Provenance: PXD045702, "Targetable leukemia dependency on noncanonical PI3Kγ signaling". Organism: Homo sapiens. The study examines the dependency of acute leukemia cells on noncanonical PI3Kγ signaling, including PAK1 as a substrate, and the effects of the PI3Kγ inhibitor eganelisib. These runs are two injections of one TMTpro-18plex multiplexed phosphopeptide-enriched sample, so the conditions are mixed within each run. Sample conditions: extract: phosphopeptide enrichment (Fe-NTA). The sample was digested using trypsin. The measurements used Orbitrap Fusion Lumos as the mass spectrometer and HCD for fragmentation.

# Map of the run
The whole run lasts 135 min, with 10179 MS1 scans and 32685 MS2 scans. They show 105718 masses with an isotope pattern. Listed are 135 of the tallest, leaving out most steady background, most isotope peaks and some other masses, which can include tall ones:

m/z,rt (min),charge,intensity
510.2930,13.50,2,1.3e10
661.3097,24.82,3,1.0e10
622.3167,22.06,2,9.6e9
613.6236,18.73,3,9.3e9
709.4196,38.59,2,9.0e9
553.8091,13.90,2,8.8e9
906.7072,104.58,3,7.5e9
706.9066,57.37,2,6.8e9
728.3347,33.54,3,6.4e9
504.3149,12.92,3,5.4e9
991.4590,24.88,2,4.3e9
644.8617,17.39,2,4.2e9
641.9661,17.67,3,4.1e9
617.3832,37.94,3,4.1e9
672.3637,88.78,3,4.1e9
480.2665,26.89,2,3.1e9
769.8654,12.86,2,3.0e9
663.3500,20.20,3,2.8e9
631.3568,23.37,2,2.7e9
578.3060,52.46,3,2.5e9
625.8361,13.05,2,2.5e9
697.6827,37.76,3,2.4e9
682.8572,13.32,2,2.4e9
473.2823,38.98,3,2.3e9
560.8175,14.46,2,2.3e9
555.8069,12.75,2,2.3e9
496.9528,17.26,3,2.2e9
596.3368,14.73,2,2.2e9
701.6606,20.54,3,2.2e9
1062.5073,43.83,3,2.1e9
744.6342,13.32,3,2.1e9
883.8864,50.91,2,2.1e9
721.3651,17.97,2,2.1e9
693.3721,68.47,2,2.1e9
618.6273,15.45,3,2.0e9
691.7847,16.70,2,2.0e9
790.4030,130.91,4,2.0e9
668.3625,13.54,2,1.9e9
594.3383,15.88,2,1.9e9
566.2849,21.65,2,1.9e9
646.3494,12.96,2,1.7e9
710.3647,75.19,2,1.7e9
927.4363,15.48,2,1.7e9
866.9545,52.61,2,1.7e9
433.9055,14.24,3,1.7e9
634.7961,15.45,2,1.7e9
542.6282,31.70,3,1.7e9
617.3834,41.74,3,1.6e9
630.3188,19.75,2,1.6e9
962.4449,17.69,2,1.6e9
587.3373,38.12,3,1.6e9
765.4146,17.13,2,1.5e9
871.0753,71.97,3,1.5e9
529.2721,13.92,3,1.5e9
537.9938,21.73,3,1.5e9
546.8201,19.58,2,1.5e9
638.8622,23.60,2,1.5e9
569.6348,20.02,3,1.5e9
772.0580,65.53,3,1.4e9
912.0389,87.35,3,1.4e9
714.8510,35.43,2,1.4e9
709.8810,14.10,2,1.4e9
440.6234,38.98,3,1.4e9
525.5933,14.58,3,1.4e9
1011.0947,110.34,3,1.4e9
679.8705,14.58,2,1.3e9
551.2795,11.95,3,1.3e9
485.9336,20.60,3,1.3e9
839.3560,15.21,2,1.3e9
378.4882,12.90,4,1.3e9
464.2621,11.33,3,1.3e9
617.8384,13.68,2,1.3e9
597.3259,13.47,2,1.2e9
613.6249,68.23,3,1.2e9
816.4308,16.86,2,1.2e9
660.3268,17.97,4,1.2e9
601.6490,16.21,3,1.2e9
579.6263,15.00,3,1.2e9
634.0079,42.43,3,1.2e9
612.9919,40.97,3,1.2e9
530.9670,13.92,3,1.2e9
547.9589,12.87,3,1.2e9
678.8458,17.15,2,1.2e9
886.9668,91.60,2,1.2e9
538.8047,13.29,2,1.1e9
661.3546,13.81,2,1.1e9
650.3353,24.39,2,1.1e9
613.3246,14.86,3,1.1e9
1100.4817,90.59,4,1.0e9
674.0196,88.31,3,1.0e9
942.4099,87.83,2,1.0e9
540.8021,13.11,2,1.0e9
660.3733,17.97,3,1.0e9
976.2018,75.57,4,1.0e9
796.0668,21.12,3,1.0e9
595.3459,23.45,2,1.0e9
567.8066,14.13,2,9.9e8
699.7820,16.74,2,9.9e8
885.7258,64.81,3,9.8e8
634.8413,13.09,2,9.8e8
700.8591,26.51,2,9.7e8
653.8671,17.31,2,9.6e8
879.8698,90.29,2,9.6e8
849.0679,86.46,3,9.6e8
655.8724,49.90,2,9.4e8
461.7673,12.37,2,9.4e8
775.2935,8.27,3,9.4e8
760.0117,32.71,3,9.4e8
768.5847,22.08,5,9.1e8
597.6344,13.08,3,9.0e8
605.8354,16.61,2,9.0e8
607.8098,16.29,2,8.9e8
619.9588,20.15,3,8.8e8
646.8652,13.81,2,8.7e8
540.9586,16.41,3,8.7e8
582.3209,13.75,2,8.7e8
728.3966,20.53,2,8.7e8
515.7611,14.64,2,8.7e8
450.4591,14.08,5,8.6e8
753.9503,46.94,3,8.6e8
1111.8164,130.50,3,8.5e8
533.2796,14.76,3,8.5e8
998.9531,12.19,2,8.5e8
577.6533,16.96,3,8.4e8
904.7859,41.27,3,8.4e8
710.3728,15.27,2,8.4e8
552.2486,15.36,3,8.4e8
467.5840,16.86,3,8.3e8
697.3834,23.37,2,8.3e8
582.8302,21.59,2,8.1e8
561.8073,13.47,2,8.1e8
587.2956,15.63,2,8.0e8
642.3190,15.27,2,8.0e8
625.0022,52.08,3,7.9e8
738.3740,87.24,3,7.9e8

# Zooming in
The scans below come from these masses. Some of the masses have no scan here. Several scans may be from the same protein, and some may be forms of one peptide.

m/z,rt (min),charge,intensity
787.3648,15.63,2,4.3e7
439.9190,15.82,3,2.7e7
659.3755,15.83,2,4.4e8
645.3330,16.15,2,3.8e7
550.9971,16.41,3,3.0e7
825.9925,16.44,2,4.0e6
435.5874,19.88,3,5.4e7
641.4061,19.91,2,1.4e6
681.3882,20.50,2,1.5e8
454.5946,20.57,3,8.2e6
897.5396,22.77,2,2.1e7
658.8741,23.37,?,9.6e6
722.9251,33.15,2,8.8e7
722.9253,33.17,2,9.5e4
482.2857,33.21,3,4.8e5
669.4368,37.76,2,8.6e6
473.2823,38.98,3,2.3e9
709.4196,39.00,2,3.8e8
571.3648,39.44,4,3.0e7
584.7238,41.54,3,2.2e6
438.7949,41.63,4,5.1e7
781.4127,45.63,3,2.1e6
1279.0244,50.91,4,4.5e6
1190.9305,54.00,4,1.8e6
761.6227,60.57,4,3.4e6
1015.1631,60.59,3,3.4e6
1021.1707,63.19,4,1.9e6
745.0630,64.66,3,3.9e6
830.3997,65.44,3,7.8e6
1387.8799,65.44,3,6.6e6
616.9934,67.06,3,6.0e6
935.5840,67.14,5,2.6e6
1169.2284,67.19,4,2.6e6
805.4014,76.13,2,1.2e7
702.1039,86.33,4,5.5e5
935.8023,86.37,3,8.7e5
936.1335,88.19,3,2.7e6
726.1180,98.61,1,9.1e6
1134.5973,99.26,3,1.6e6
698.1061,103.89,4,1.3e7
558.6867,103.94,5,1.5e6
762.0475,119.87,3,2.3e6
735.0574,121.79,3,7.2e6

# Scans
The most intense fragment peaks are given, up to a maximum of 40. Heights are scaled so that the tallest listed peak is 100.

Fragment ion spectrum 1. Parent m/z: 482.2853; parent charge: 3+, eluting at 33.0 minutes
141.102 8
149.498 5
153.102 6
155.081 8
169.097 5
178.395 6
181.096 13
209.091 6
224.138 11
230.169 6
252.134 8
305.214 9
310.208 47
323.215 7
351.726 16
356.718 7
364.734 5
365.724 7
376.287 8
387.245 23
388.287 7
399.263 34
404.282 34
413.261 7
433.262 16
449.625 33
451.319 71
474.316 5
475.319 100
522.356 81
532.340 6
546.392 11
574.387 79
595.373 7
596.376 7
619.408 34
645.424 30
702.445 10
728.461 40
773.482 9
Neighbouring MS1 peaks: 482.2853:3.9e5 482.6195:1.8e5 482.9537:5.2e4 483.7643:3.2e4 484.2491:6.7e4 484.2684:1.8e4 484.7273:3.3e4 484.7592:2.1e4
Rank 1: [TMTpro]-VAVAT[Phospho]PAK[TMTpro]
Confidence in the match: 99%
From: Nucleolin (NCL, P19338)
Fragment assignments: {"int(PA-CO)": 141.102, "int(PA)": 169.097, "whole tag": 305.214, "y3^2": 310.208, "y4-H3PO4^2": 351.726, "a1": 376.287, "y5-H3PO4^2": 387.245, "b1": 404.282, "precursor-H3PO4^3": 449.625, "y1": 451.319, "b2": 475.319, "y2": 522.356, "a3": 546.392, "b3": 574.387, "y3": 619.408, "b4": 645.424, "y4-H3PO4": 702.445, "b5-H3PO4": 728.461, "y5-H3PO4": 773.482}

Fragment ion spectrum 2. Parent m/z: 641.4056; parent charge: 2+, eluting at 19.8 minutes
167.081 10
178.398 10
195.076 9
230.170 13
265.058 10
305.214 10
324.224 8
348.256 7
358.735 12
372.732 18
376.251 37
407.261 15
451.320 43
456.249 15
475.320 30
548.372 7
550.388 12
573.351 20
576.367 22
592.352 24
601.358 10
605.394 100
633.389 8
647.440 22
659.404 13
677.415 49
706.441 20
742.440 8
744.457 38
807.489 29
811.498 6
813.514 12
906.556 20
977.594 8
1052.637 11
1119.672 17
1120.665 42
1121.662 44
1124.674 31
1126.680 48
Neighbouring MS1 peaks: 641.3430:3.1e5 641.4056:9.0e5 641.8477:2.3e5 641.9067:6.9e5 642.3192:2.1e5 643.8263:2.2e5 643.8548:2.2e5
Rank 1: [TMTpro]-AVTTPGK[TMTpro]
Confidence in the match: 99%
From: Nucleolin (NCL, P19338)
Fragment assignments: {"whole tag": 305.214, "a1": 348.256, "b1": 376.251, "y1": 451.320, "b2": 475.320, "a3": 548.372, "b3": 576.367, "y3": 605.394, "b4-H2O": 659.404, "b4": 677.415, "y4": 706.441, "y5": 807.489, "y6": 906.556}

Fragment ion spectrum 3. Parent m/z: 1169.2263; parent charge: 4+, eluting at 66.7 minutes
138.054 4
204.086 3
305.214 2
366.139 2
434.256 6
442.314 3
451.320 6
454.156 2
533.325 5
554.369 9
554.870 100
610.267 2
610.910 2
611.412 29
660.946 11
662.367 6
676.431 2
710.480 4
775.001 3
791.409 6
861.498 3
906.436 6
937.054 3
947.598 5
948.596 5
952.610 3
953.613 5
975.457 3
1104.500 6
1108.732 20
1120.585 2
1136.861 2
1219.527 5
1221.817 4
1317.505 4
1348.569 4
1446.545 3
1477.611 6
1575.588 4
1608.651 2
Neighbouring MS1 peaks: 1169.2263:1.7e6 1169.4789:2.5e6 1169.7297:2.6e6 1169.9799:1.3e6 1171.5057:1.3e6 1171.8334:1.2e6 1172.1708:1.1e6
Rank 1: [TMTpro]-EVEEDS[Phospho]EDEEMS[Phospho]EDEEDDS[Phospho]S[Phospho]GEEVVIPQK[TMTpro]K[TMTpro]
Confidence in the match: 98%
From: Nucleolin (NCL, P19338)
Fragment assignments: {"whole tag": 305.214, "b1": 434.256, "y2^2": 442.314, "y1": 451.320, "b2": 533.325, "y4^2": 554.870, "y5^2": 611.412, "y6^2": 660.946, "b3": 662.367, "y7^2": 710.480, "y8^2": 775.001, "b4": 791.409, "b5": 906.436, "b6-H3PO4": 975.457, "b7-H3PO4": 1104.500, "y4": 1108.732, "b8-H3PO4": 1219.527, "y5": 1221.817, "b8": 1317.505, "b9-H3PO4": 1348.569, "b9": 1446.545, "b10-H3PO4": 1477.611, "b10": 1575.588, "b11-H3PO4": 1608.651}

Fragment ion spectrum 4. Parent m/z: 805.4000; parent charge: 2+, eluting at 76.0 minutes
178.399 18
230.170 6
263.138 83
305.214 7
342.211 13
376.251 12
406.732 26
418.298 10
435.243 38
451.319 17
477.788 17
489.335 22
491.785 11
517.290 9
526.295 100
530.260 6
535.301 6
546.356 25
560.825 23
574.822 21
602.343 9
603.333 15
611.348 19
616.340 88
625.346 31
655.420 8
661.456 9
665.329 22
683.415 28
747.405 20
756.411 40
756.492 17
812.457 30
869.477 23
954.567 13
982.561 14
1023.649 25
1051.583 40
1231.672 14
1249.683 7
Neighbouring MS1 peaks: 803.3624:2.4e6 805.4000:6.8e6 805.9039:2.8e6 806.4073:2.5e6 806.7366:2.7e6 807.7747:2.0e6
Rank 1: [TMTpro]-LGAHEGLS[Phospho]PTPF
Confidence in the match: 98%
From: Transcription factor 12 (TCF12, Q99081)
Fragment assignments: {"y2": 263.138, "whole tag": 305.214, "b1": 418.298, "b6^2": 435.243, "b7^2": 491.785, "b8-H3PO4^2": 526.295, "y5-H3PO4": 530.260, "b3": 546.356, "b9-H3PO4^2": 574.822, "b10-H3PO4^2": 625.346, "a4": 655.420, "b10-H2O^2": 665.329, "b4": 683.415, "precursor-H3PO4^2": 756.411, "b5": 812.457, "b6": 869.477, "a7": 954.567, "b7": 982.561, "b8-H3PO4": 1051.583, "b10-H3PO4": 1249.683}

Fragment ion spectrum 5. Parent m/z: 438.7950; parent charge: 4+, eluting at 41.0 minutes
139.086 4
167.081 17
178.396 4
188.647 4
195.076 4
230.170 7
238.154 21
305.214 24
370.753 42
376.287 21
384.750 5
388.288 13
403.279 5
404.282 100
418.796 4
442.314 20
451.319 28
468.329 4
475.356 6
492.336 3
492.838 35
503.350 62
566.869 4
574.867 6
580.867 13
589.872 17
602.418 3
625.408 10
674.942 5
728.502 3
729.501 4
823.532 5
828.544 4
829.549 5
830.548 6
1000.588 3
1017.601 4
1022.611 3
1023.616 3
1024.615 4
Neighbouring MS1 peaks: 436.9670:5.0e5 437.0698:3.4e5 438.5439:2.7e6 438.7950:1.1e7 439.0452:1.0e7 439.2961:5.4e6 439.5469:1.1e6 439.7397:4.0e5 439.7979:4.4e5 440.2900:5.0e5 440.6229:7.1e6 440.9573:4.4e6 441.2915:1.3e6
Rank 1: [TMTpro]-VVVS[Dehydrated]PTK[TMTpro]K[TMTpro]
Confidence in the match: 85%
Also possible: something else, probability 15%
From: Nucleolin (NCL, P19338)
Fragment assignments: {"int(S[Dehydrated]P-CO)": 139.086, "int(S[Dehydrated]P)": 167.081, "whole tag": 305.214, "a1": 376.287, "b1": 404.282, "y2^2": 442.314, "y1": 451.319, "a2": 475.356, "y3^2": 492.838, "b2": 503.350, "y5-H2O^2": 566.869, "b3": 602.418, "y6^2": 625.408, "y7^2": 674.942}

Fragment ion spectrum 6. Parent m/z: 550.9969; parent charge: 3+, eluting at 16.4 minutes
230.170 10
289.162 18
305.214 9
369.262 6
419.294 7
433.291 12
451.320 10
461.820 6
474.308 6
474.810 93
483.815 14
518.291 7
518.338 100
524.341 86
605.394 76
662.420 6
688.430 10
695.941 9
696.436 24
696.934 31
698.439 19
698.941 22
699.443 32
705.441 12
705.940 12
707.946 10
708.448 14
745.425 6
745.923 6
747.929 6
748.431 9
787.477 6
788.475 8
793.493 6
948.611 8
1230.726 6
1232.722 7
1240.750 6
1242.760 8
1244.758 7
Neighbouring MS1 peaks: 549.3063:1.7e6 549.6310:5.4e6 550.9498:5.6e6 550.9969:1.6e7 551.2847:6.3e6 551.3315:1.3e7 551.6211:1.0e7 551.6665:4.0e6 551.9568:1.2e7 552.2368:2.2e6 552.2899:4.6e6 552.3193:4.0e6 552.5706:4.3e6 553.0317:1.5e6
Rank 1: [TMTpro]-K[TMTpro]GAT[Phospho]PGK[TMTpro]
Confidence in the match: 98%
From: Nucleolin (NCL, P19338)
Fragment assignments: {"whole tag": 305.214, "b1^2": 369.262, "b3^2": 433.291, "y1": 451.320, "b4-H3PO4^2": 474.810, "precursor-H3PO4^3": 518.338, "y3": 605.394, "y4-H3PO4": 688.430, "b4-H3PO4": 948.611}

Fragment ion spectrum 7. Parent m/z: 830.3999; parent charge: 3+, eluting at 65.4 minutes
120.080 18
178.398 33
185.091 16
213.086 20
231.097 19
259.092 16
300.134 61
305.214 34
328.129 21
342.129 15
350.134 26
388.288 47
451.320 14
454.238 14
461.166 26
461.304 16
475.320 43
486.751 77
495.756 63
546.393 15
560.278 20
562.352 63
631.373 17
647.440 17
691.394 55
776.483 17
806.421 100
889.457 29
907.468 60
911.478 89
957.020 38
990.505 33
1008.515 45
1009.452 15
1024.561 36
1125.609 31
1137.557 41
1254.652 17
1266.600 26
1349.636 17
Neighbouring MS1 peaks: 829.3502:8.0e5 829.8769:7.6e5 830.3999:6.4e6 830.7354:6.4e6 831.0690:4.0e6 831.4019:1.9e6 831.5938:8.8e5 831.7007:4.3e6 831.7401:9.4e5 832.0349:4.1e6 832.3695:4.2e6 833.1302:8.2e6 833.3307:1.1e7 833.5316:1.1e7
Rank 1: [TMTpro]-GLSEDTTEETLK[TMTpro]ES[Phospho]FD
Confidence in the match: 99%
From: Nucleolin (NCL, P19338)
Fragment assignments: {"Imm-F": 120.080, "int(TE-H2O)": 213.086, "int(TE)": 231.097, "int(EE)": 259.092, "whole tag": 305.214, "y3-H3PO4": 350.134, "b2": 475.320, "int(LK[TMTpro])": 546.393, "b3": 562.352, "int(TLK[TMTpro])": 647.440, "b4": 691.394, "int(ETLK[TMTpro])": 776.483, "b5": 806.421, "b6-H2O": 889.457, "b6": 907.468, "y5-H3PO4": 911.478, "b12^2": 957.020, "b7-H2O": 990.505, "b7": 1008.515, "y5": 1009.452, "y6-H3PO4": 1024.561, "y7-H3PO4": 1125.609, "b8": 1137.557, "y8-H3PO4": 1254.652, "b9": 1266.600, "b10-H2O": 1349.636}

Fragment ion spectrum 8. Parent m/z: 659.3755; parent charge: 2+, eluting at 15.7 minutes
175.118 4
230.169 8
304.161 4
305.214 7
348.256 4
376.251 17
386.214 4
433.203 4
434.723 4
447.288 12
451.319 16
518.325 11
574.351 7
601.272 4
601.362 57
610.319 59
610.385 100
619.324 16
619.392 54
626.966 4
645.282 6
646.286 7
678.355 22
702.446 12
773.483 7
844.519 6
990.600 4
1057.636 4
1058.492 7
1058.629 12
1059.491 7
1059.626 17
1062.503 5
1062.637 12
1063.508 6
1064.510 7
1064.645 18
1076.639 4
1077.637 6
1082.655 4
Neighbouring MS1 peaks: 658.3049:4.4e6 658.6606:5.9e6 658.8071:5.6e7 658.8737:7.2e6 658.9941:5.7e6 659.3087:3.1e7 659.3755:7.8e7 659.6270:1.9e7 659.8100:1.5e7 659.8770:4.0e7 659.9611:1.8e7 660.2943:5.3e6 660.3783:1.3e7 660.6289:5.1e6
Rank 1: [TMTpro]-AAAT[Phospho]PAK[TMTpro]
Confidence in the match: 99%
From: Nucleolin (NCL, P19338)
Fragment assignments: {"whole tag": 305.214, "a1": 348.256, "b1": 376.251, "b2": 447.288, "y1": 451.319, "b3": 518.325, "b4-H3PO4": 601.362, "precursor-H3PO4^2": 610.385, "y4-H3PO4": 702.446, "y5-H3PO4": 773.483, "y6-H3PO4": 844.519}

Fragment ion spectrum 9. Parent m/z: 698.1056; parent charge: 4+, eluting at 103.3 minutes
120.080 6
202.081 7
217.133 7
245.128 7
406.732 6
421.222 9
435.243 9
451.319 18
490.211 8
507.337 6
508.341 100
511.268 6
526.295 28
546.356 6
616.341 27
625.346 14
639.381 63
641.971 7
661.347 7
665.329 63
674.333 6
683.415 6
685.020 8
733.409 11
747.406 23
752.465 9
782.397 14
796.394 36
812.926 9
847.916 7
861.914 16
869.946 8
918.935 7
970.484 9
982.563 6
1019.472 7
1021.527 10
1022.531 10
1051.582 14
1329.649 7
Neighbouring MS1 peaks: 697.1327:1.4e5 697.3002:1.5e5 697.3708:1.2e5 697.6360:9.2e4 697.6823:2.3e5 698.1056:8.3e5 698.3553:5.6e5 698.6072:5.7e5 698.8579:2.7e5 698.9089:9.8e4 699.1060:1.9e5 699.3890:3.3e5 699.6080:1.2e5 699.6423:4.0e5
Against scan 4, the neutral mass is about 1179.61 Da heavier. Recurring here: scan 4's b3, b4, b6^2 and b7.
Rank 1: [TMTpro]-LGAHEGLS[Phospho]PTPFMNSNLMGK[TMTpro]
Confidence in the match: 98%
From: Transcription factor 12 (TCF12, Q99081)
Fragment assignments: {"Imm-F": 120.080, "int(NS)": 202.081, "int(PF-CO)": 217.133, "int(PF)": 245.128, "b5^2": 406.732, "b6^2": 435.243, "y1": 451.319, "int(PFMN)": 490.211, "y2": 508.341, "b8-H3PO4^2": 526.295, "b3": 546.356, "b10-H3PO4^2": 625.346, "y3": 639.381, "b10-H2O^2": 665.329, "b10^2": 674.333, "b4": 683.415, "b12-H3PO4^2": 747.406, "y4": 752.465, "b12^2": 796.394, "b13-H3PO4^2": 812.926, "b13^2": 861.914, "b14-H3PO4^2": 869.946, "b14^2": 918.935, "b16-H3PO4^2": 970.484, "b7": 982.563, "b16^2": 1019.472, "b8-H3PO4": 1051.582, "b10-H2O": 1329.649}

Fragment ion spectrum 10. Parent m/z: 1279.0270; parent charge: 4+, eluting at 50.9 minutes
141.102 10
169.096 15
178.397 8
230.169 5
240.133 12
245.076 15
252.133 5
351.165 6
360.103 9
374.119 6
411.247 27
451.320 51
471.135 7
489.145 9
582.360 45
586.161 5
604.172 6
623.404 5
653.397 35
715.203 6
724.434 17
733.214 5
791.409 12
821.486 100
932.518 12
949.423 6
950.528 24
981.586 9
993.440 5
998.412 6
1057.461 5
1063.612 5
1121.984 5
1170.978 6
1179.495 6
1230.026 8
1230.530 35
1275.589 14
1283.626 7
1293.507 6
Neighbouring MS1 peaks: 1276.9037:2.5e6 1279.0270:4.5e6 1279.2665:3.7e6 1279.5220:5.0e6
Rank 1: [TMTpro]-K[TMTpro]EDS[Phospho]DEEEDDDSEEDEEDDEDEDEDEDEIEPAAMK[TMTpro] isolated at M+1
Confidence in the match: 85%
Also possible: something else, probability 15%
From: Nucleolin (NCL, P19338)
Fragment assignments: {"int(PA-CO)": 141.102, "int(PA)": 169.096, "int(PAA)": 240.133, "int(ED)": 245.076, "int(EDD)": 360.103, "int(DEE)": 374.119, "y5^2": 411.247, "y1": 451.320, "int(EEDD)": 489.145, "y2": 582.360, "y3": 653.397, "y4": 724.434, "y5": 821.486, "y6-H2O": 932.518, "b11-H3PO4^2": 949.423, "y6": 950.528, "b3": 981.586, "b11^2": 998.412, "b13-H3PO4^2": 1057.461, "y7": 1063.612, "b14-H3PO4^2": 1121.984, "b14^2": 1170.978, "b15-H3PO4^2": 1179.495}

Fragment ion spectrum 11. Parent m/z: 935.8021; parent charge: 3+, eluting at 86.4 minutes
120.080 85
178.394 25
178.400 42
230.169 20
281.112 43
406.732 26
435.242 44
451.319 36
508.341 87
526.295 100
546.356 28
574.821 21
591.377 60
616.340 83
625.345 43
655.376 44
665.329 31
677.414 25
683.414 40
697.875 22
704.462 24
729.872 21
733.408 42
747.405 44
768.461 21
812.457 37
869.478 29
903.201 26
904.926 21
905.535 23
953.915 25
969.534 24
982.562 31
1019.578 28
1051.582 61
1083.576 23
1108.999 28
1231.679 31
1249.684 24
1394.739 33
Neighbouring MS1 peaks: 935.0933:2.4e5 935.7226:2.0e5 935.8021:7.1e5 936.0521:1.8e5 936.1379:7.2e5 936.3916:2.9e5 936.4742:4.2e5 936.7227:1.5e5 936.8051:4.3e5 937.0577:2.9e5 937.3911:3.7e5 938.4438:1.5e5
Against scan 9, the neutral mass is about 15.99 Da heavier. Shared peaks include scan 9's b3, b4, b5^2, b6^2, b7, y1 and y2. Moved by the same mass: that scan's y3 to 655.376, y4 to 768.461.
Rank 1: [TMTpro]-LGAHEGLS[Phospho]PTPFMNSNLM[Oxidation]GK[TMTpro]
Confidence in the match: 99%
From: Transcription factor 12 (TCF12, Q99081)
Fragment assignments: {"Imm-F": 120.080, "b5^2": 406.732, "b6^2": 435.242, "y1": 451.319, "y2": 508.341, "b8-H3PO4^2": 526.295, "b3": 546.356, "b9-H3PO4^2": 574.821, "y3-CH4SO": 591.377, "b10-H3PO4^2": 625.345, "y3": 655.376, "b10-H2O^2": 665.329, "b4": 683.414, "y10-CH4SO^2": 697.875, "y4-CH4SO": 704.462, "y10^2": 729.872, "b12-H3PO4^2": 747.405, "y4": 768.461, "b5": 812.457, "b6": 869.478, "y6-CH4SO": 905.535, "y6": 969.534, "b7": 982.562, "y7-CH4SO": 1019.578, "b8-H3PO4": 1051.582, "y7": 1083.576, "b10-H3PO4": 1249.684, "y10-CH4SO": 1394.739}

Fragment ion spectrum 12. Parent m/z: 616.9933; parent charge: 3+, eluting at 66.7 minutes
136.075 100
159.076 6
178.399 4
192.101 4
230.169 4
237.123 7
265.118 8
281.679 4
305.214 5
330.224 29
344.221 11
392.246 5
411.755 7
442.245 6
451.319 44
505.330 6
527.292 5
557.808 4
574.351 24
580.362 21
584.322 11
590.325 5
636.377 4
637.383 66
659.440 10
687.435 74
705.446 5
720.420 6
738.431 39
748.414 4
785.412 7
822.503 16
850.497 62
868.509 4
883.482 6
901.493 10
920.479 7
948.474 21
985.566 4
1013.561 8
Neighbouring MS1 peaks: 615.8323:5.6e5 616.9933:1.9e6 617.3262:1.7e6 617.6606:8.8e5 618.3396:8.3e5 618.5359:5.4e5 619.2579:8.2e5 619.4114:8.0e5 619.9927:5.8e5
Rank 1: [TMTpro]-SIS[Phospho]LYYTGEK[TMTpro]
Confidence in the match: 99%
From: Nucleolin (NCL, P19338)
Fragment assignments: {"Imm-Y": 136.075, "int(TG)": 159.076, "int(YT-CO)": 237.123, "int(YT)": 265.118, "y2-H2O^2": 281.679, "whole tag": 305.214, "b1": 392.246, "y5-H2O^2": 442.245, "y1": 451.319, "b2": 505.330, "b3-H3PO4": 574.351, "y2": 580.362, "y3": 637.383, "b4-H3PO4": 687.435, "y4-H2O": 720.420, "y4": 738.431, "b4": 785.412, "b5-H3PO4": 850.497, "y5-H2O": 883.482, "y5": 901.493, "a5": 920.479, "b5": 948.474, "b6-H3PO4": 1013.561}

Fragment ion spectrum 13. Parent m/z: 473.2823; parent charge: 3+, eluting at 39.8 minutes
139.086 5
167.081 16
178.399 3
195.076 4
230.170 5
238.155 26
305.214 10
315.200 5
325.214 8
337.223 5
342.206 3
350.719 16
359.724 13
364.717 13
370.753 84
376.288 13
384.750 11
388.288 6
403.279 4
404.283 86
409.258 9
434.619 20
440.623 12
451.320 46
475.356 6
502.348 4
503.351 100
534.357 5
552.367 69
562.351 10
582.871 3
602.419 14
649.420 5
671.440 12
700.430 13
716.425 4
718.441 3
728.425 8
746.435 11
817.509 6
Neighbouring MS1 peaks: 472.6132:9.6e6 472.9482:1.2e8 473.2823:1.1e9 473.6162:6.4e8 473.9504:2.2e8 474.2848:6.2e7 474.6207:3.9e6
Relative to scan 5, the neutral mass is about 334.33 Da lighter. Recurring here: scan 5's b1, b2, b3 and y1.
Rank 1: [TMTpro]-VVVS[Phospho]PTK[TMTpro]
Confidence in the match: 99%
From: Nucleolin (NCL, P19338)
Fragment assignments: {"whole tag": 305.214, "y3^2": 325.214, "y4-H3PO4^2": 359.724, "a1": 376.288, "b1": 404.283, "y5-H3PO4^2": 409.258, "precursor-H3PO4^3": 440.623, "y1": 451.320, "a2": 475.356, "b2": 503.351, "y2-H2O": 534.357, "y2": 552.367, "b3": 602.419, "y3": 649.420, "b4-H3PO4": 671.440, "y4-H3PO4": 718.441, "y5-H3PO4": 817.509}

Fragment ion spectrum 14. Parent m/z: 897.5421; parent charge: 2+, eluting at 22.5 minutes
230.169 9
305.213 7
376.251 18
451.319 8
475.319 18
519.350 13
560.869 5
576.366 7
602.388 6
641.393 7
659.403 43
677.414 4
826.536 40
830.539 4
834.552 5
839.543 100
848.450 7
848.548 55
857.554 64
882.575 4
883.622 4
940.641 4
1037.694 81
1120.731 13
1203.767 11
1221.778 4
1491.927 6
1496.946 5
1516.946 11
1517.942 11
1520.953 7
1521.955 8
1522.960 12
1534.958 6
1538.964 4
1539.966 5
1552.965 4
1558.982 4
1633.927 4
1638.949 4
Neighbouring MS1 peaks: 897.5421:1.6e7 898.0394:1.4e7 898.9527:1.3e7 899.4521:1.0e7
Against scan 2, this peptide measures about 512.27 Da heavier. Recurring here: scan 2's b1, b2, b3 and y1.
Rank 1: [TMTpro]-AVTT[Phospho]PGK[TMTpro]K[TMTpro]
Confidence in the match: 99%
From: Nucleolin (NCL, P19338)
Fragment assignments: {"whole tag": 305.213, "b1": 376.251, "y1": 451.319, "b2": 475.319, "y4^2": 519.350, "y5-H3PO4^2": 560.869, "b3": 576.366, "b4-H3PO4": 659.403, "precursor-H3PO4^2": 848.548, "y2": 883.622, "y3": 940.641, "y4": 1037.694, "y5-H3PO4": 1120.731, "y6-H3PO4": 1221.778}

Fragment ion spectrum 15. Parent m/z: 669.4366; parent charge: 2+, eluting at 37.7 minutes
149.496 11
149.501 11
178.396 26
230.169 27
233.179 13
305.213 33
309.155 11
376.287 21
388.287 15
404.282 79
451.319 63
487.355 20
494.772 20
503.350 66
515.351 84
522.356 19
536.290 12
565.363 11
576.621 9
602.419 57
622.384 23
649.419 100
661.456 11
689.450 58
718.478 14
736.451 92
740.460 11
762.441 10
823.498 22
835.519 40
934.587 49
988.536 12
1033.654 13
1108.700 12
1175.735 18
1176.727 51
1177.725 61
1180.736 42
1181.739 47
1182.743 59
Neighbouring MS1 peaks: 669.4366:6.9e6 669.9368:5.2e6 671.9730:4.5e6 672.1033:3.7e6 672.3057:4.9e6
Against scan 13, the neutral mass is about 79.97 Da lighter. Recurring here: that scan's b1, b2, b3, y1 and y3.
Rank 1: [TMTpro]-VVVSPTK[TMTpro]
Confidence in the match: 99%
From: Nucleolin (NCL, P19338)
Fragment assignments: {"whole tag": 305.213, "a1": 376.287, "b1": 404.282, "y1": 451.319, "b2": 503.350, "b3": 602.419, "y3": 649.419, "a4": 661.456, "b4": 689.450, "y4": 736.451, "y5": 835.519, "y6": 934.587}

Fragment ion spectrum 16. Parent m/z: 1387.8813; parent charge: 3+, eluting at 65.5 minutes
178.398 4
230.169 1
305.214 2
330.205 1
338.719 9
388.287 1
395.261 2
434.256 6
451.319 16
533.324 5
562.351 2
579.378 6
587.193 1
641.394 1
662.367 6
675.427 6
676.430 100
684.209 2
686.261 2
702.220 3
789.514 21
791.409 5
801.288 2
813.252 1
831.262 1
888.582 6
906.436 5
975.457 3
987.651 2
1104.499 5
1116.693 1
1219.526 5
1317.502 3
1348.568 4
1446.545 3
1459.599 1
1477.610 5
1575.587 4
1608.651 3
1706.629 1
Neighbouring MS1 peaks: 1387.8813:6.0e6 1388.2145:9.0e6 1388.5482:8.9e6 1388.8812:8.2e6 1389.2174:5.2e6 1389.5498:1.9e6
Rank 1: [TMTpro]-EVEEDS[Phospho]EDEEMS[Phospho]EDEEDDS[Phospho]SGEEVVIPQK[TMTpro]
Confidence in the match: 35%
Also possible: [TMTpro]-EVEEDS[Phospho]EDEEMS[Phospho]EDEEDDSS[Phospho]GEEVVIPQK[TMTpro], probability 35%; [TMTpro]-EVEEDS[Phospho]EDEEMSEDEEDDS[Phospho]S[Phospho]GEEVVIPQK[TMTpro], probability 30%
From: Nucleolin (NCL, P19338)
Fragment assignments under the best match: {"whole tag": 305.214, "y3-NH3^2": 330.205, "y3^2": 338.719, "y4^2": 395.261, "b1": 434.256, "y1": 451.319, "b2": 533.324, "y2-NH3": 562.351, "y2": 579.378, "b3": 662.367, "y3": 676.430, "y4": 789.514, "b4": 791.409, "y5": 888.582, "b5": 906.436, "b6-H3PO4": 975.457, "y6": 987.651, "b7-H3PO4": 1104.499, "y7": 1116.693, "b8-H3PO4": 1219.526, "b8": 1317.502, "b9-H3PO4": 1348.568, "b9": 1446.545, "b10-H3PO4": 1477.610, "b10": 1575.587, "b11-H3PO4": 1608.651, "b11": 1706.629}

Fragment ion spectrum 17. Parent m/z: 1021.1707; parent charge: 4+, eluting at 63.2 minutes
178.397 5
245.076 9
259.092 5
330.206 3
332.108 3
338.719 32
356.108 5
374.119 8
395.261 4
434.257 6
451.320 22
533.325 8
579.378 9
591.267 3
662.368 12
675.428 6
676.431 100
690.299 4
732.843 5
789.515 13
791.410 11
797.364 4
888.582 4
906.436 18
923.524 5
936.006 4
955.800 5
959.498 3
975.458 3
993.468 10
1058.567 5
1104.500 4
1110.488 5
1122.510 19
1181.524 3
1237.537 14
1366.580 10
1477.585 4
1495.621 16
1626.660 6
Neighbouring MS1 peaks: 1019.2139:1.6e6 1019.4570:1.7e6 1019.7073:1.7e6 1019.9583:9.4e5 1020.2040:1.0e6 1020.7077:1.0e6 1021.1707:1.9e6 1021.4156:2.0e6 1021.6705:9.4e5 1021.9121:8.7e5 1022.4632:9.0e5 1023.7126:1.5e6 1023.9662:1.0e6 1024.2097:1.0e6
Rank 1: [TMTpro]-EVEEDSEDEEMSEDEEDDS[Phospho]S[Phospho]GEEVVIPQK[TMTpro]
Confidence in the match: 40%
Also possible: [TMTpro]-EVEEDSEDEEMS[Phospho]EDEEDDS[Phospho]SGEEVVIPQK[TMTpro], probability 30%; [TMTpro]-EVEEDSEDEEMS[Phospho]EDEEDDSS[Phospho]GEEVVIPQK[TMTpro], probability 25%
From: Nucleolin (NCL, P19338)
Fragment assignments under the best match: {"int(ED)": 245.076, "int(EE)": 259.092, "y3-NH3^2": 330.206, "int(EDS)": 332.108, "y3^2": 338.719, "int(EED-H2O)": 356.108, "int(EED)": 374.119, "y4^2": 395.261, "b1": 434.257, "y1": 451.320, "b2": 533.325, "y2": 579.378, "b3": 662.368, "y3": 676.431, "y4": 789.515, "b4": 791.410, "y5": 888.582, "b5": 906.436, "b6-H2O": 975.458, "b6": 993.468, "b7-H2O": 1104.500, "b7": 1122.510, "b8": 1237.537, "b9": 1366.580, "b10": 1495.621, "b11": 1626.660}

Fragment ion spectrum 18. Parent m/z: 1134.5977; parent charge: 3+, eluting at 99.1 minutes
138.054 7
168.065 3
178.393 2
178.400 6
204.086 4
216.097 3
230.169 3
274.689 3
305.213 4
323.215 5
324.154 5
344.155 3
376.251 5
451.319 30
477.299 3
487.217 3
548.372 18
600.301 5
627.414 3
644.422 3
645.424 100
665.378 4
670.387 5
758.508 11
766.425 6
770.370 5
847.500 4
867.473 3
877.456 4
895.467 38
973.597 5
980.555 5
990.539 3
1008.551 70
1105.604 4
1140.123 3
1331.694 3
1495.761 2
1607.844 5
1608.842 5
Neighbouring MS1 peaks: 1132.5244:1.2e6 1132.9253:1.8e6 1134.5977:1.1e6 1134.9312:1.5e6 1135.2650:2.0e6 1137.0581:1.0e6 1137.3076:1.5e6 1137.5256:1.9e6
Rank 1: [TMTpro]-ATSTTELPPEYLTS[Phospho]PLSQQSQLPPK[TMTpro]
Confidence in the match: 70%
Also possible: [TMTpro]-ATSTTELPPEYLTSPLS[Phospho]QQSQLPPK[TMTpro], probability 25%
From: Hepatocyte growth factor-regulated tyrosine kinase substrate (HGS, O14964)
Fragment assignments under the best match: {"int(SQ)": 216.097, "y2^2": 274.689, "whole tag": 305.213, "y3^2": 323.215, "int(PPE)": 324.154, "int(SQQ)": 344.155, "b1": 376.251, "y1": 451.319, "b2": 477.299, "int(PPEY)": 487.217, "y2": 548.372, "int(PPEYL)": 600.301, "y3-H2O": 627.414, "y3": 645.424, "b4": 665.378, "y4": 758.508, "b5": 766.425, "a6": 867.473, "b6-H2O": 877.456, "b6": 895.467, "y6": 973.597, "a7": 980.555, "b7-H2O": 990.539, "b7": 1008.551, "b8": 1105.604, "b10": 1331.694, "b12": 1607.844, "b12 iso1": 1608.842}

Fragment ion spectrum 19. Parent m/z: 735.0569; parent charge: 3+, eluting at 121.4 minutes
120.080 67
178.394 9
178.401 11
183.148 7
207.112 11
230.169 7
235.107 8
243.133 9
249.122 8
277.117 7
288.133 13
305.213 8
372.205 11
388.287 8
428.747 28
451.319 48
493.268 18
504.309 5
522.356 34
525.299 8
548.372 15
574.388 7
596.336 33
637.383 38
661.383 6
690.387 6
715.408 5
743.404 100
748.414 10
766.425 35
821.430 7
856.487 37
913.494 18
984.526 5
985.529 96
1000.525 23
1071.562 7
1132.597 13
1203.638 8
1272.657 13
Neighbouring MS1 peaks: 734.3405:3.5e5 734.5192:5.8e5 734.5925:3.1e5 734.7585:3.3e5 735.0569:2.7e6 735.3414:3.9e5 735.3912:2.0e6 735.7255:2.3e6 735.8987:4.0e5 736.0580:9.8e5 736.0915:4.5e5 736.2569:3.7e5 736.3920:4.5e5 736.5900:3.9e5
Rank 1: [TMTpro]-GYAFIEFASFEDAK[TMTpro]
Confidence in the match: 99%
From: Nucleolin (NCL, P19338)
Fragment assignments: {"Imm-F": 120.080, "int(YA-CO)": 207.112, "int(YA)": 235.107, "int(IE)": 243.133, "int(EF-CO)": 249.122, "int(EF)": 277.117, "whole tag": 305.213, "y1": 451.319, "y2": 522.356, "b2": 525.299, "b3": 596.336, "y3": 637.383, "a4": 715.408, "b4": 743.404, "y4-H2O": 748.414, "y4": 766.425, "b5": 856.487, "y5": 913.494, "b6": 985.529, "y6": 1000.525, "y7": 1071.562, "b7": 1132.597, "b8": 1203.638, "b9-H2O": 1272.657}

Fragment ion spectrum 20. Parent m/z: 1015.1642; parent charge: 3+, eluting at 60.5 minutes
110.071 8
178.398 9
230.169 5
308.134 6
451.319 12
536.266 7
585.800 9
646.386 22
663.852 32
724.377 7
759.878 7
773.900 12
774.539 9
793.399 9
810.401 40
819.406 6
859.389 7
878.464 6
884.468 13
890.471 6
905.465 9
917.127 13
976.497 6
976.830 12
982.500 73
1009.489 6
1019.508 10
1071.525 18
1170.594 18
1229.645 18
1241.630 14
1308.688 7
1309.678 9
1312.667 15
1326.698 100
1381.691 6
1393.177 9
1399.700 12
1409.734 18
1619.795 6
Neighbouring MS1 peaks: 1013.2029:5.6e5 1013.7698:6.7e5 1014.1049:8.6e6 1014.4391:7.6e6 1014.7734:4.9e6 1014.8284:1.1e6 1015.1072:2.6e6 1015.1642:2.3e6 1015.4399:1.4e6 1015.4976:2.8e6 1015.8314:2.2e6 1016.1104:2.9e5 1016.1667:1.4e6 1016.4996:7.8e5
Rank 1: [TMTpro]-GSTSSSPYVAASHT[Phospho]PPINGSDSILGTR
Confidence in the match: 90%
From: Transcription factor 12 (TCF12, Q99081)
Fragment assignments: {"Imm-H": 110.071, "y6": 646.386, "y13^2": 663.852, "b5": 724.377, "b13-H2O^2": 759.878, "y15-H3PO4^2": 773.900, "b6-H2O": 793.399, "b14-H3PO4^2": 810.401, "b14^2": 859.389, "y9": 905.465, "precursor-H3PO4^3": 982.500, "precursor-NH3^3": 1009.489, "y10": 1019.508, "b8": 1071.525, "b9": 1170.594, "y12": 1229.645, "b10": 1241.630, "y13-H2O": 1308.688, "y13-NH3": 1309.678, "b11": 1312.667, "y13": 1326.698, "b12-H2O": 1381.691, "b12": 1399.700, "y14-H3PO4": 1409.734, "b14-H3PO4": 1619.795}

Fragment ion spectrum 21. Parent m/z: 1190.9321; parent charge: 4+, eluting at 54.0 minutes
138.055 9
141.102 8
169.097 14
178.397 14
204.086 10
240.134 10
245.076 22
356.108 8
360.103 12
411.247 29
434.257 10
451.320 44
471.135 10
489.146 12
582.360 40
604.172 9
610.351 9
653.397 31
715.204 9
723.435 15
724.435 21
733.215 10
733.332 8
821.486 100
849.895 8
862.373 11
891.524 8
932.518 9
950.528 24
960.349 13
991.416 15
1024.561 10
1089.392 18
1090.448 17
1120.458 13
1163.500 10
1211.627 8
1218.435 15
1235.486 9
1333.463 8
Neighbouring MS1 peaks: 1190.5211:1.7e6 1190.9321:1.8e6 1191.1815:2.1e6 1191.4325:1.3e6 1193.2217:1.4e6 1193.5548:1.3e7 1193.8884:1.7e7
Rank 1: [TMTpro]-EDS[Phospho]DEEEDDDS[Phospho]EEDEEDDEDEDEDEDEIEPAAMK[TMTpro] isolated at M+1
Confidence in the match: 90%
From: Nucleolin (NCL, P19338)
Fragment assignments: {"int(PA-CO)": 141.102, "int(PA)": 169.097, "int(PAA)": 240.134, "int(DE)": 245.076, "int(EDD)": 360.103, "y5^2": 411.247, "b1": 434.257, "y1": 451.320, "int(EEDD)": 489.146, "y2": 582.360, "y3": 653.397, "y4": 724.435, "b4-H3PO4": 733.332, "y5": 821.486, "b5-H3PO4": 862.373, "y6-H2O": 932.518, "y6": 950.528, "b5": 960.349, "b6-H3PO4": 991.416, "b6": 1089.392, "b7-H3PO4": 1120.458, "b7": 1218.435, "b8-H3PO4": 1235.486, "b8": 1333.463}

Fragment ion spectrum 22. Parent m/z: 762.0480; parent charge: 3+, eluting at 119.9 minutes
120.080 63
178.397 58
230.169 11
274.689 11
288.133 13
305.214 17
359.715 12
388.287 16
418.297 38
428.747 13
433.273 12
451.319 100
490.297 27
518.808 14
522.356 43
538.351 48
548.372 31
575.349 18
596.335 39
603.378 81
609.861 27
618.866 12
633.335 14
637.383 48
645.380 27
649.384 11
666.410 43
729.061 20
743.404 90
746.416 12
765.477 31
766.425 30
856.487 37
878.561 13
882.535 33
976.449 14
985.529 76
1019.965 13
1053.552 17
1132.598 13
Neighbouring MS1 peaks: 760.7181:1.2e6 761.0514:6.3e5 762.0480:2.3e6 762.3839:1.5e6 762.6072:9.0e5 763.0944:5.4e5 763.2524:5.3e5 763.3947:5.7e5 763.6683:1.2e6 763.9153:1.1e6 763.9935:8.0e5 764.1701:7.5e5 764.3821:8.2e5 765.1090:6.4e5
Rank 1: [TMTpro]-GYAFIEFAS[Phospho]FEDAK[TMTpro] isolated at M+1
Confidence in the match: 98%
From: Nucleolin (NCL, P19338)
Fragment assignments: {"Imm-F": 120.080, "whole tag": 305.214, "y1": 451.319, "y2": 522.356, "b3": 596.335, "y3": 637.383, "b4": 743.404, "y4": 766.425, "b5": 856.487, "b6": 985.529, "y7-H3PO4": 1053.552, "b7": 1132.598}

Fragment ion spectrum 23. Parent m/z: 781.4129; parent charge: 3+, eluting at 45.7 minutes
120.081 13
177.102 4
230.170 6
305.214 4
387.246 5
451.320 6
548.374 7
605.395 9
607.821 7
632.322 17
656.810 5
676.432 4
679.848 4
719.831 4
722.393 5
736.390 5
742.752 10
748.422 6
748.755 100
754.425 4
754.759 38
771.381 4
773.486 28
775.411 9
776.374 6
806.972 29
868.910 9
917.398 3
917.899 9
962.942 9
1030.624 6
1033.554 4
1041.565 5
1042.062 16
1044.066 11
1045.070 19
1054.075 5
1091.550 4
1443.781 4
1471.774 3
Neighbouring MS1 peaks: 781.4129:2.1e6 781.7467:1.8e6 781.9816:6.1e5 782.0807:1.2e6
Rank 1: [TMTpro]-EESPT[Phospho]RIN[Deamidated]GSIPAGPK[TMTpro]
Confidence in the match: 80%
Also possible: something else, probability 20%
From: NAD-dependent protein deacylase sirtuin-6 (SIRT6, Q8N6T7), if the peptide is right
Fragment assignments: {"whole tag": 305.214, "y5^2": 387.246, "y1": 451.320, "y2": 548.374, "y3": 605.395, "b8-H3PO4^2": 607.821, "b3-H2O": 632.322, "b8^2": 656.810, "y4": 676.432, "b10-H3PO4^2": 679.848, "b10-H2O^2": 719.831, "b11-H3PO4^2": 736.390, "precursor-H3PO4^3": 748.755, "y5": 773.486, "precursor-H2O^3": 775.411, "b11-H2O^2": 776.374, "y8": 1030.624, "b11-H3PO4": 1471.774}

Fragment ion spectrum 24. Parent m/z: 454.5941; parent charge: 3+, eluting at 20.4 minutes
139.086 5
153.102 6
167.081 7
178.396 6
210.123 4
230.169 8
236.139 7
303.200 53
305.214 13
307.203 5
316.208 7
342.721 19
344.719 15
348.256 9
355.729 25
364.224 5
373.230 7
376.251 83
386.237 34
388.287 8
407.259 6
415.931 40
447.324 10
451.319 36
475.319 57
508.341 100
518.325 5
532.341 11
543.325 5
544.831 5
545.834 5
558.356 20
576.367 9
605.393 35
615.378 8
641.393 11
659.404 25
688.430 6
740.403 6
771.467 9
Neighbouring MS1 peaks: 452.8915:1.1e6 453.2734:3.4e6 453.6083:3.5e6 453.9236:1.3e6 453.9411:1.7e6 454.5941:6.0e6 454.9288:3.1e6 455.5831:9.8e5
Against scan 2, the neutral mass is about 79.96 Da heavier. Recurring here: that scan's b1, b2, b3, y1 and y3.
Rank 1: [TMTpro]-AVTT[Phospho]PGK[TMTpro]
Confidence in the match: 99%
From: Nucleolin (NCL, P19338)
Fragment assignments: {"y3^2": 303.200, "whole tag": 305.214, "y4-H3PO4^2": 344.719, "a1": 348.256, "b1": 376.251, "a2": 447.324, "y1": 451.319, "b2": 475.319, "y2": 508.341, "b3-H2O": 558.356, "b3": 576.367, "y3": 605.393, "b4-H3PO4": 659.404, "y4-H3PO4": 688.430}

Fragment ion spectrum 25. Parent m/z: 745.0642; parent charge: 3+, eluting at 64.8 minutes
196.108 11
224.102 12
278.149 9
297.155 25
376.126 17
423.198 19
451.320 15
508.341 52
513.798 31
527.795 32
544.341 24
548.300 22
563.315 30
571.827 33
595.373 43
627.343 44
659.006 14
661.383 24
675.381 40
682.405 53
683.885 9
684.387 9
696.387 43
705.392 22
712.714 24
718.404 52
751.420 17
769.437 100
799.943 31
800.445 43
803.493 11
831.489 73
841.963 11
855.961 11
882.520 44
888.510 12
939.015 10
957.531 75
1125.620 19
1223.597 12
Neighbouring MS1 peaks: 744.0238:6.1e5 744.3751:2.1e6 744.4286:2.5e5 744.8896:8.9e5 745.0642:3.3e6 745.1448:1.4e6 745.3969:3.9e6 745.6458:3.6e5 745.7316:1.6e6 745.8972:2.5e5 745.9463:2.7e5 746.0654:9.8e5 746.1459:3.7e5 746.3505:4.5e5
Rank 1: [TMTpro]-QDLGLGS[Phospho]PAQLSSSGK[TMTpro]
Confidence in the match: 99%
From: Transcription factor 12 (TCF12, Q99081)
Fragment assignments: {"int(PAQ)": 297.155, "y1": 451.320, "y2": 508.341, "b2": 548.300, "y3": 595.373, "b3": 661.383, "y4": 682.405, "b4": 718.404, "y5-H2O": 751.420, "y5": 769.437, "a5": 803.493, "b5": 831.489, "y6": 882.520, "b6": 888.510, "b7-H3PO4": 957.531, "b9-H3PO4": 1125.620, "b9": 1223.597}

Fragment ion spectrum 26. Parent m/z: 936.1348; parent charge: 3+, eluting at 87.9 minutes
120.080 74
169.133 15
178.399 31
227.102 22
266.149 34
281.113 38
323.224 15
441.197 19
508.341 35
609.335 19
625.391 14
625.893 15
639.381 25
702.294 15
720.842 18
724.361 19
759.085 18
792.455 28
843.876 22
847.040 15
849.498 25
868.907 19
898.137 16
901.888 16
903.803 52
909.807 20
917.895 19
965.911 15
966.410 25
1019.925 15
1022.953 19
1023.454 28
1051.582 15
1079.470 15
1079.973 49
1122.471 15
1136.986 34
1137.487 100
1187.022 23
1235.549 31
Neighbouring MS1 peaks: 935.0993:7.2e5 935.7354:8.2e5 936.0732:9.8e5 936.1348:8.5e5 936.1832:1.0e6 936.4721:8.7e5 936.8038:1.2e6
Rank 1: [TMTpro]-LGAHEGLS[Phospho]PTPFM[Oxidation]NSNLMGK[TMTpro] isolated at M+1
Confidence in the match: 20%
Also possible: [TMTpro]-LGAHEGLSPT[Phospho]PFM[Oxidation]NSNLMGK[TMTpro] isolated at M+1, probability 10%; [TMTpro]-LGAHEGLSPTPFM[Oxidation]NS[Phospho]NLMGK[TMTpro] isolated at M+1, probability 10%; something else, probability 60%
From: Transcription factor 12 (TCF12, Q99081), if the peptide is right
Fragment assignments under the best match: {"Imm-F": 120.080, "y2": 508.341, "y3": 639.381, "y5-NH3": 849.498, "b8-H3PO4": 1051.582}

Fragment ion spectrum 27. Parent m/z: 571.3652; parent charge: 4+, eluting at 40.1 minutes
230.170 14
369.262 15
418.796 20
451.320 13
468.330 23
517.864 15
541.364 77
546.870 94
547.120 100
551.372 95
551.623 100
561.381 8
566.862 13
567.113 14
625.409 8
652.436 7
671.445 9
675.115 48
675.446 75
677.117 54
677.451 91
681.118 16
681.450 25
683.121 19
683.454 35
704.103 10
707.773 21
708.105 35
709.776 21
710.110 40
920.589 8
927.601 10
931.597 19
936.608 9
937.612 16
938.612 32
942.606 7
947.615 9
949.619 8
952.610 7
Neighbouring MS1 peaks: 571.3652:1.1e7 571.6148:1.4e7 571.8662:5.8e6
Rank 1: [TMTpro]-K[TMTpro]VVVS[Phospho]PTK[TMTpro]K[TMTpro]
Confidence in the match: 98%
From: Nucleolin (NCL, P19338)
Fragment assignments: {"b1^2": 369.262, "b2^2": 418.796, "y1": 451.320, "b3^2": 468.330, "b4^2": 517.864, "y4^2": 541.364, "precursor-H3PO4^4": 546.870, "precursor-H3PO4^4 iso1": 547.120, "precursor-H2O^4": 566.862, "precursor-NH3^4": 567.113, "y6-H3PO4^2": 625.409}

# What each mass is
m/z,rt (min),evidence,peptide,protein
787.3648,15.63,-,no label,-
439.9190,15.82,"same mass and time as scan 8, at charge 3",[TMTpro]-AAAT[Phospho]PAK[TMTpro],NCL
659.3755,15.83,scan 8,[TMTpro]-AAAT[Phospho]PAK[TMTpro],NCL
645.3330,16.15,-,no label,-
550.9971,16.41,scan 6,[TMTpro]-K[TMTpro]GAT[Phospho]PGK[TMTpro],NCL
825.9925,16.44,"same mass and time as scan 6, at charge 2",[TMTpro]-K[TMTpro]GAT[Phospho]PGK[TMTpro],NCL
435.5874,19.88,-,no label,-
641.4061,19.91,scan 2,[TMTpro]-AVTTPGK[TMTpro],NCL
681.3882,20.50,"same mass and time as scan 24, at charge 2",[TMTpro]-AVTT[Phospho]PGK[TMTpro],NCL
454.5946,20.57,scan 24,[TMTpro]-AVTT[Phospho]PGK[TMTpro],NCL
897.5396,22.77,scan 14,[TMTpro]-AVTT[Phospho]PGK[TMTpro]K[TMTpro],NCL
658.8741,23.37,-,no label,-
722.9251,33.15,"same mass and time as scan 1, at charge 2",[TMTpro]-VAVAT[Phospho]PAK[TMTpro],NCL
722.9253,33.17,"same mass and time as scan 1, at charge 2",[TMTpro]-VAVAT[Phospho]PAK[TMTpro],NCL
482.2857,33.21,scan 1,[TMTpro]-VAVAT[Phospho]PAK[TMTpro],NCL
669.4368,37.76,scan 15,[TMTpro]-VVVSPTK[TMTpro],NCL
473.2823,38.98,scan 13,[TMTpro]-VVVS[Phospho]PTK[TMTpro],NCL
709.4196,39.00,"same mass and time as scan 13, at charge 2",[TMTpro]-VVVS[Phospho]PTK[TMTpro],NCL
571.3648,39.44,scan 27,[TMTpro]-K[TMTpro]VVVS[Phospho]PTK[TMTpro]K[TMTpro],NCL
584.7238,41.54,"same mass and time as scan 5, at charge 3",[TMTpro]-VVVS[Dehydrated]PTK[TMTpro]K[TMTpro],NCL
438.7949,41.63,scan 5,[TMTpro]-VVVS[Dehydrated]PTK[TMTpro]K[TMTpro],NCL
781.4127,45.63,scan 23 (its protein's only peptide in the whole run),[TMTpro]-EESPT[Phospho]RIN[Deamidated]GSIPAGPK[TMTpro] (uncertain),"SIRT6, if the peptide is right (rests on one peptide)"
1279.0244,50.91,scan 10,[TMTpro]-K[TMTpro]EDS[Phospho]DEEEDDDSEEDEEDDEDEDEDEDEIEPAAMK[TMTpro] isolated at M+1,NCL
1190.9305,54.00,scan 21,[TMTpro]-EDS[Phospho]DEEEDDDS[Phospho]EEDEEDDEDEDEDEDEIEPAAMK[TMTpro] isolated at M+1,NCL
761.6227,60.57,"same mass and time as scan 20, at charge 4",[TMTpro]-GSTSSSPYVAASHT[Phospho]PPINGSDSILGTR,TCF12
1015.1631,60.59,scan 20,[TMTpro]-GSTSSSPYVAASHT[Phospho]PPINGSDSILGTR,TCF12
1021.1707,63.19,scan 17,[TMTpro]-EVEEDSEDEEMSEDEEDDS[Phospho]S[Phospho]GEEVVIPQK[TMTpro] (site uncertain),NCL
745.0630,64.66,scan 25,[TMTpro]-QDLGLGS[Phospho]PAQLSSSGK[TMTpro],TCF12
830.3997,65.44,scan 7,[TMTpro]-GLSEDTTEETLK[TMTpro]ES[Phospho]FD,NCL
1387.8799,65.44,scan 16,[TMTpro]-EVEEDS[Phospho]EDEEMS[Phospho]EDEEDDS[Phospho]SGEEVVIPQK[TMTpro] (site uncertain),NCL
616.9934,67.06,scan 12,[TMTpro]-SIS[Phospho]LYYTGEK[TMTpro],NCL
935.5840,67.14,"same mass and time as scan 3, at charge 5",[TMTpro]-EVEEDS[Phospho]EDEEMS[Phospho]EDEEDDS[Phospho]S[Phospho]GEEVVIPQK[TMTpro]K[TMTpro],NCL
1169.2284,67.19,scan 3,[TMTpro]-EVEEDS[Phospho]EDEEMS[Phospho]EDEEDDS[Phospho]S[Phospho]GEEVVIPQK[TMTpro]K[TMTpro],NCL
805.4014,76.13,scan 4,[TMTpro]-LGAHEGLS[Phospho]PTPF,TCF12
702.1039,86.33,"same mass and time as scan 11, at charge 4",[TMTpro]-LGAHEGLS[Phospho]PTPFMNSNLM[Oxidation]GK[TMTpro],TCF12
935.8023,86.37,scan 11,[TMTpro]-LGAHEGLS[Phospho]PTPFMNSNLM[Oxidation]GK[TMTpro],TCF12
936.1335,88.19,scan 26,[TMTpro]-LGAHEGLS[Phospho]PTPFM[Oxidation]NSNLMGK[TMTpro] isolated at M+1 (only a guess),"TCF12, if the peptide is right"
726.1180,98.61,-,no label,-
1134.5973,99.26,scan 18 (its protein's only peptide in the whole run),[TMTpro]-ATSTTELPPEYLTS[Phospho]PLSQQSQLPPK[TMTpro] (site uncertain),HGS (rests on one peptide)
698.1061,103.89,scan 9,[TMTpro]-LGAHEGLS[Phospho]PTPFMNSNLMGK[TMTpro],TCF12
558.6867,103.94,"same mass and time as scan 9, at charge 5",[TMTpro]-LGAHEGLS[Phospho]PTPFMNSNLMGK[TMTpro],TCF12
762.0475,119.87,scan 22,[TMTpro]-GYAFIEFAS[Phospho]FEDAK[TMTpro] isolated at M+1,NCL
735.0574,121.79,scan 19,[TMTpro]-GYAFIEFASFEDAK[TMTpro],NCL

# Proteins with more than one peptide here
- Scans 1, 2, 3, 5, 6, 7, 8, 10, 12, 13, 14, 15, 16, 17, 19, 21, 22, 24 and 27: 15 peptides of Nucleolin (NCL, P19338). These scans cover residues 23-52, 63-79, 89-95, 103-116, 142-176, 458-467, 524-537 and 578-593 of its 710 residues.
- Scans 4, 9, 11, 20 and 25: 4 peptides of Transcription factor 12 (TCF12, Q99081). These scans cover residues 91-110, 136-151 and 300-326 of its 682 residues. Scan 26 may belong here too.